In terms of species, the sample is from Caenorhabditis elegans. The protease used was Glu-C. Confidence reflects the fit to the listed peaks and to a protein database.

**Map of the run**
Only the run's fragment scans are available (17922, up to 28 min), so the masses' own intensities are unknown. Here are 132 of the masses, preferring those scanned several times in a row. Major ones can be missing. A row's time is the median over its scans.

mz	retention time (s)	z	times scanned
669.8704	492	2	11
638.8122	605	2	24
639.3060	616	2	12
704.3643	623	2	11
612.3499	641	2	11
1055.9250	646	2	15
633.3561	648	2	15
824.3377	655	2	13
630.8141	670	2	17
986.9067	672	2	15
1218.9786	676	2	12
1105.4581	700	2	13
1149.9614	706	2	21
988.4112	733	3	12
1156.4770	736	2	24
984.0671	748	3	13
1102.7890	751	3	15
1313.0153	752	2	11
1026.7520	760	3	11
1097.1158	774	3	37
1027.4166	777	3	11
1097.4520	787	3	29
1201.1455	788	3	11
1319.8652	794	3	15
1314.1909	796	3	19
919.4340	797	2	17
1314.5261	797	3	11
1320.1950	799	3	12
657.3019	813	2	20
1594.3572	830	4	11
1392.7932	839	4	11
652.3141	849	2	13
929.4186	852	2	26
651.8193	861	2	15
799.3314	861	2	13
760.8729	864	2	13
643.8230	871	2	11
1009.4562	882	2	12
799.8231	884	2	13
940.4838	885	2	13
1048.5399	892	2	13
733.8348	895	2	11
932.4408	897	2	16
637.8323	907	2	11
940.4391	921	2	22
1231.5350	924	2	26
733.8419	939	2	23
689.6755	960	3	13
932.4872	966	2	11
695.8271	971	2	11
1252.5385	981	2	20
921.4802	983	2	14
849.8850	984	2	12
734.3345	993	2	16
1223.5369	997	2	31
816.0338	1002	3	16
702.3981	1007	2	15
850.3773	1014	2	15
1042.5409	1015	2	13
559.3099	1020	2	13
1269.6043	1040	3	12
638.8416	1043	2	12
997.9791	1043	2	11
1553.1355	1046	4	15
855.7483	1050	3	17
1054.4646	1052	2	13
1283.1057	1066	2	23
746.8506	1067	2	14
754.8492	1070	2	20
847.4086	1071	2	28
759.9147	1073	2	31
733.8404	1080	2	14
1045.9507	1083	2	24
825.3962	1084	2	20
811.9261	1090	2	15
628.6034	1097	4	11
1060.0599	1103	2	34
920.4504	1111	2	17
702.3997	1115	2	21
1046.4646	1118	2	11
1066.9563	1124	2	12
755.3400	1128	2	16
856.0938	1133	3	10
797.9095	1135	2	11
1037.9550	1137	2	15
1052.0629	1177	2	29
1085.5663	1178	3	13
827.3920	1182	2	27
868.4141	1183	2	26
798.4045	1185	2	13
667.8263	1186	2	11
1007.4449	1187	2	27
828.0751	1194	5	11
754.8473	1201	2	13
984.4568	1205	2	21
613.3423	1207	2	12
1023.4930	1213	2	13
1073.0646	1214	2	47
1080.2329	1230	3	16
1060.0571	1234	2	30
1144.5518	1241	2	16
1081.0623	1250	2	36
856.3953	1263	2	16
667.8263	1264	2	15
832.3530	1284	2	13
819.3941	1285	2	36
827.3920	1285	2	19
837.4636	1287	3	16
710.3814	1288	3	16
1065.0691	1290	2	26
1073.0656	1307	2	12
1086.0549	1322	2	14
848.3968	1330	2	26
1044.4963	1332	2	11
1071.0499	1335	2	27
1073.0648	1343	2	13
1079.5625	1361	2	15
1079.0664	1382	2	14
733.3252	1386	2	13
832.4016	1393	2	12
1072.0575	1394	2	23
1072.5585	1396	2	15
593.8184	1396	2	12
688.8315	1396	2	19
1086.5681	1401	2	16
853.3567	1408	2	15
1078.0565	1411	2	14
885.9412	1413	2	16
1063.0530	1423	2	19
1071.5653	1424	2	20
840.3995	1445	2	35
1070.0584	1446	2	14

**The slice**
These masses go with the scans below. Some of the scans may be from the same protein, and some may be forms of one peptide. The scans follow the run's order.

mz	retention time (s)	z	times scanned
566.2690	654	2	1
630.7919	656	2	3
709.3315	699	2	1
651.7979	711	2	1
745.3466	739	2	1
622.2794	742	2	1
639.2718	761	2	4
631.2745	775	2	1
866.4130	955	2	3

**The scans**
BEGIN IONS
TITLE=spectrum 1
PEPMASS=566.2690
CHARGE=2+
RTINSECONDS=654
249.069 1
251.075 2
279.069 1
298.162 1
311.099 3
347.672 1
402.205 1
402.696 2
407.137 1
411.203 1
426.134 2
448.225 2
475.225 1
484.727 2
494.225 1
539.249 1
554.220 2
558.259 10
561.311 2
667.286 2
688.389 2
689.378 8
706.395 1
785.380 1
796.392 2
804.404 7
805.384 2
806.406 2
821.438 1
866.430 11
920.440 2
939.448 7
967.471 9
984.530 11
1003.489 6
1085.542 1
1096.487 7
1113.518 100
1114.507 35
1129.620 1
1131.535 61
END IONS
What it could be: {"QHAKLQDYE": "99%"}
From: TropoNin T (tnt-3, A0A4V6M4Y3)
Fragment assignments:
554.220	y4
667.286	y5
866.430	y7
1003.489	y8
706.395	b6
821.438	b7
448.225	b4-NH3
561.311	b5-NH3
688.389	b6-H2O
689.378	b6-NH3
804.404	b7-NH3
402.205	b7-H2O++
402.696	b7-NH3++
967.471	b8-NH3

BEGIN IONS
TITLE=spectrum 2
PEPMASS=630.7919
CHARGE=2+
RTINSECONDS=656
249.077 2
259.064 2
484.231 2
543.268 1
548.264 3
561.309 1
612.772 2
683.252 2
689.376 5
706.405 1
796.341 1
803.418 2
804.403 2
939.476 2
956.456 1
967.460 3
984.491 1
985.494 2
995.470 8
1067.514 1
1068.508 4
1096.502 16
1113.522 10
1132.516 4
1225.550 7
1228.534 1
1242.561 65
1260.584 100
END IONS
Relative to scan 1, this peptide measures about 129.05 Da heavier. Shared peaks include that scan's b6. Shifted by that mass: scan 1's y4 to 683.252 (y5 here), y5 to 796.341 (y6 here), y7 to 995.470 (y8 here), y8 to 1132.516 (y9 here).
What it could be: {"QHAKLQDYEE": "99%"}
From: TropoNin T (tnt-3, A0A4V6M4Y3)
Fragment assignments:
683.252	y5
796.341	y6
995.470	y8
1132.516	y9
706.405	b6
984.491	b8
1113.522	b9
561.309	b5-NH3
689.376	b6-NH3
803.418	b7-H2O
804.403	b7-NH3
967.460	b8-NH3
484.231	b8-NH3++
1096.502	b9-NH3
548.264	b9-H2O++
1260.584	precursor

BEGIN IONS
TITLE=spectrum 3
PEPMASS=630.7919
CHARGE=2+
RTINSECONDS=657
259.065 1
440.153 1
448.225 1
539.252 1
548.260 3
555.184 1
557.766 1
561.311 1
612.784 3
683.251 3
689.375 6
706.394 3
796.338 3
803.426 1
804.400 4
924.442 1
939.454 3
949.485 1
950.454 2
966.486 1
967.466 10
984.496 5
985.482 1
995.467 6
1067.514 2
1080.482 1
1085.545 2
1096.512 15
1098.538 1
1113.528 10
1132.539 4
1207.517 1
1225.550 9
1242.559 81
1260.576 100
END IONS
The same precursor as scan 2 and at about the same time. Recurring here: that scan's b6, b8, b9, y5, y6, y8 and y9.
What it could be: {"QHAKLQDYEE": "99%"}
From: TropoNin T (tnt-3, A0A4V6M4Y3)
Fragment assignments:
555.184	y4
683.251	y5
796.338	y6
924.442	y7
995.467	y8
1132.539	y9
706.394	b6
984.496	b8
1113.528	b9
557.766	y9-H2O++
448.225	b4-NH3
561.311	b5-NH3
689.375	b6-NH3
803.426	b7-H2O
804.400	b7-NH3
966.486	b8-H2O
967.466	b8-NH3
1096.512	b9-NH3
548.260	b9-H2O++
1260.576	precursor

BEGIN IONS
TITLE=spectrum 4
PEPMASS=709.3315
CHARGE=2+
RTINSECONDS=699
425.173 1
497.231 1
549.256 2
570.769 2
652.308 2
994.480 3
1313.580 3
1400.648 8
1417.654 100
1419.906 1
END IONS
What it could be: {"NYFMQGKSASER": "85%"}
From: Origin recognition complex subunit 2 (orc-2, Q21037)
Fragment assignments:
549.256	y5
570.769	y10++
652.308	y11++
1417.654	precursor

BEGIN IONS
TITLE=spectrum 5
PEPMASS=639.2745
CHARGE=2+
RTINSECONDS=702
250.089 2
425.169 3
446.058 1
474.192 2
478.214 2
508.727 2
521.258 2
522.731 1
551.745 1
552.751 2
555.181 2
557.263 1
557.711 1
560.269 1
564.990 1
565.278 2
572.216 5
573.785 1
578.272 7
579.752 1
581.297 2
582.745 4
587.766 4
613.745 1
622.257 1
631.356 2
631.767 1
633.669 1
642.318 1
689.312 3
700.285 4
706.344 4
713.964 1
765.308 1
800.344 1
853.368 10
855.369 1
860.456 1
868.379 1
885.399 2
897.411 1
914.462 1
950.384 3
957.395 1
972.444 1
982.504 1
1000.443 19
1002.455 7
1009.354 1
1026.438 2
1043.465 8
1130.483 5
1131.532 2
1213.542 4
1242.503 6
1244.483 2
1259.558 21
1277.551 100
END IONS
What it could be: {"NYFM[+15.9949]QGKSASE": "99%"}
From: Origin recognition complex subunit 2 (orc-2, Q21037)
Fragment assignments:
521.258	y5
578.272	y6
706.344	y7
853.368	y8
1000.443	y9
572.216	b4
700.285	b5
885.399	b7
1043.465	b9
1130.483	b10
560.269	y6-H2O
689.312	y7-NH3
555.181	b4-NH3
868.379	b7-NH3
1026.438	b9-NH3
1277.551	precursor

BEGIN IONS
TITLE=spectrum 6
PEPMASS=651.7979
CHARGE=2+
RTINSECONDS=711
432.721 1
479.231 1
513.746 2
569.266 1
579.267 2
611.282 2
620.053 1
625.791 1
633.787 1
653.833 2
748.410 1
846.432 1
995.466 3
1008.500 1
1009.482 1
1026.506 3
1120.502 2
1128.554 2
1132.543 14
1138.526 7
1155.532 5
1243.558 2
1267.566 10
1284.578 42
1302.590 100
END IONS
Compared with scan 2, this peptide measures about 42.01 Da heavier. Recurring here: scan 2's y8. Shifted by that mass: that scan's b6 to 748.410, b8 to 1026.506, b9 to 1155.532.
What it could be: {"[+42.0106]-QHAKLQDYEE": "85%"}
From: TropoNin T (tnt-3, A0A4V6M4Y3)
Fragment assignments:
995.466	y8
1132.543	y9
748.410	b6
1026.506	b8
513.746	b8++
1155.532	b9
1008.500	b8-H2O
1009.482	b8-NH3
1138.526	b9-NH3
569.266	b9-H2O++
1302.590	precursor

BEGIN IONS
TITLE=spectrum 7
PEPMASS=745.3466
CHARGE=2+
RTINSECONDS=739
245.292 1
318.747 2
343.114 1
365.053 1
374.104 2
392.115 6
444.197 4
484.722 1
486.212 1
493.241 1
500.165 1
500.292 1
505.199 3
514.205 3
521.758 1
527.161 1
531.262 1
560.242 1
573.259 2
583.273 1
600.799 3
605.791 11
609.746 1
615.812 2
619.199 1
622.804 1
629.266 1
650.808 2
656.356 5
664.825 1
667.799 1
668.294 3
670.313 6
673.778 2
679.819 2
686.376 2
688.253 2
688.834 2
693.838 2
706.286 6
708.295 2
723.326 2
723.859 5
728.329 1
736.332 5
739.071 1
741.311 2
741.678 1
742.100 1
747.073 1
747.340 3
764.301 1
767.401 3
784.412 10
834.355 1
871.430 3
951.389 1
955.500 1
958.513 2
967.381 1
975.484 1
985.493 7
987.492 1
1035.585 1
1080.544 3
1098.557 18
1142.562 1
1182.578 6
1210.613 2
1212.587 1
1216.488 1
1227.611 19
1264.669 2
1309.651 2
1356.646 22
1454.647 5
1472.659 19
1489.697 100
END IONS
What it could be: {"NASRNLQSNLEED": "99%"}
From: Origin recognition complex subunit 2 (orc-2, Q21037)
Fragment assignments:
706.286	y6
834.355	y7
656.356	b6
784.412	b7
871.430	b8
985.493	b9
493.241	b9++
1098.557	b10
1227.611	b11
1356.646	b12
679.819	y12-NH3++
484.722	b9-NH3++
1080.544	b10-H2O
605.791	b11-NH3++
670.313	b12-NH3++
736.332	precursor-H2O++
1489.697	precursor

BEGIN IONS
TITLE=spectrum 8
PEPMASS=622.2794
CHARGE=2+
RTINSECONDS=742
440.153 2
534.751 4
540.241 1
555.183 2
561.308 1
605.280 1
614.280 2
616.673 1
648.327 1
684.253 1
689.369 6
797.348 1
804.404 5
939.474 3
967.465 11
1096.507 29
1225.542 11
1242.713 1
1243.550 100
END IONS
Relative to scan 2, the neutral mass is about 17.03 Da lighter. Moved by the same mass: scan 2's b6 to 689.369, b8 to 967.465, b9 to 1096.507.
What it could be: {"[-17.0265]-QHAKLQDYEE": "99%"}
From: TropoNin T (tnt-3, A0A4V6M4Y3)
Fragment assignments:
555.183	y4
561.308	b5
689.369	b6
804.404	b7
967.465	b8
1096.507	b9
540.241	b9-NH3++
1243.550	precursor

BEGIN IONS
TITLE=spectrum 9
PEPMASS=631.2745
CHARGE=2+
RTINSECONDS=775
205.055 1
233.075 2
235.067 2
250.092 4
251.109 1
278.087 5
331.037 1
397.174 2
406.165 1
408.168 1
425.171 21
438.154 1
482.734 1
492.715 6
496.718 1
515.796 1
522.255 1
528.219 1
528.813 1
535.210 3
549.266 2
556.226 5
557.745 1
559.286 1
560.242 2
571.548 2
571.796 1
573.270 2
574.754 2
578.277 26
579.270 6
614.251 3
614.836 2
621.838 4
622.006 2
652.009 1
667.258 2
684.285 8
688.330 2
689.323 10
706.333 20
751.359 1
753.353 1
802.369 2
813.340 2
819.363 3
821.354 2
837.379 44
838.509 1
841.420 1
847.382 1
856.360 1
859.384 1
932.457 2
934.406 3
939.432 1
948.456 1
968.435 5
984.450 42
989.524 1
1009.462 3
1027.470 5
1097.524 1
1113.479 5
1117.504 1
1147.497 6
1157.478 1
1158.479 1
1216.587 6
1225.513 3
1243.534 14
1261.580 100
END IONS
Against scan 5, the neutral mass is about 16.00 Da lighter. Shared peaks include scan 5's y6 and y7. Moved by the same mass: that scan's b4 to 556.226, b5 to 684.285, b9 to 1027.470, y8 to 837.379, y9 to 984.450.
What it could be: {"NYFMQGKSASE": "99%"}
From: Origin recognition complex subunit 2 (orc-2, Q21037)
Fragment assignments:
578.277	y6
706.333	y7
837.379	y8
984.450	y9
1147.497	y10
556.226	b4
684.285	b5
1027.470	b9
557.745	b10++
688.330	y7-H2O
689.323	y7-NH3
819.363	y8-H2O
667.258	b5-NH3
1009.462	b9-H2O

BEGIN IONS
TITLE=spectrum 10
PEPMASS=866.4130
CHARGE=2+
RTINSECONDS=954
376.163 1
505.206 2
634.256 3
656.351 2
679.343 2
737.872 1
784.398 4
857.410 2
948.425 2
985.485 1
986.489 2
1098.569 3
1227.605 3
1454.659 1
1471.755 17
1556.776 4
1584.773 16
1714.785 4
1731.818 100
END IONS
Against scan 7, this peptide measures about 242.13 Da heavier. Recurring here: scan 7's b6, b7, b9, b10 and b11. Moved by the same mass: scan 7's y6 to 948.425 (y8 here).
What it could be: {"NASRNLQSNLEEDLE": "90%"}
From: Origin recognition complex subunit 2 (orc-2, Q21037)
Fragment assignments:
505.206	y4
634.256	y5
948.425	y8
656.351	b6
784.398	b7
985.485	b9
1098.569	b10
1227.605	b11
1584.773	b14
1454.659	b13-NH3
1556.776	a14
857.410	precursor-H2O++
1731.818	precursor

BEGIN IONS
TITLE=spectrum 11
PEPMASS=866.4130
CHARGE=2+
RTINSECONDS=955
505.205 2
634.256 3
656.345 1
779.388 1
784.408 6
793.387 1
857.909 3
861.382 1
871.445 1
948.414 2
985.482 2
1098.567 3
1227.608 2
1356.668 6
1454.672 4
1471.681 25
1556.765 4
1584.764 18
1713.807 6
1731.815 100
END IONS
The same precursor as scan 10 and at about the same time. The peaks in common include scan 10's b6, b7, b9, b10, b11, b14, y5 and y8.
What it could be: {"NASRNLQSNLEEDLE": "99%"}
From: Origin recognition complex subunit 2 (orc-2, Q21037)
Fragment assignments:
634.256	y5
861.382	y7
948.414	y8
656.345	b6
784.408	b7
871.445	b8
985.482	b9
1098.567	b10
1227.608	b11
1356.668	b12
1471.681	b13
1584.764	b14
1556.765	a14
857.909	precursor-NH3++
1731.815	precursor

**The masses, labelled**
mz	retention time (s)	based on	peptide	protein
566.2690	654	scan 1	QHAKLQDYE	tnt-3
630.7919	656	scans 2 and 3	QHAKLQDYEE	tnt-3
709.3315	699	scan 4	NYFMQGKSASER	orc-2
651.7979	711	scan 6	[+42.0106]-QHAKLQDYEE	tnt-3
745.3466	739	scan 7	NASRNLQSNLEED	orc-2
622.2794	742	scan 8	[-17.0265]-QHAKLQDYEE	tnt-3
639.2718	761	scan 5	NYFM[+15.9949]QGKSASE	orc-2
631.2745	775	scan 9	NYFMQGKSASE	orc-2
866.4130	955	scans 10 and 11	NASRNLQSNLEEDLE	orc-2

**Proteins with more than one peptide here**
- Scans 1, 2, 3, 6 and 8: 2 peptides of TropoNin T (tnt-3, A0A4V6M4Y3). These scans cover residues 921-930 of its 1235 residues.
- Scans 4, 5, 7, 9, 10 and 11: 4 peptides of Origin recognition complex subunit 2 (orc-2, Q21037). These scans cover residues 40-54 and 72-83 of its 430 residues.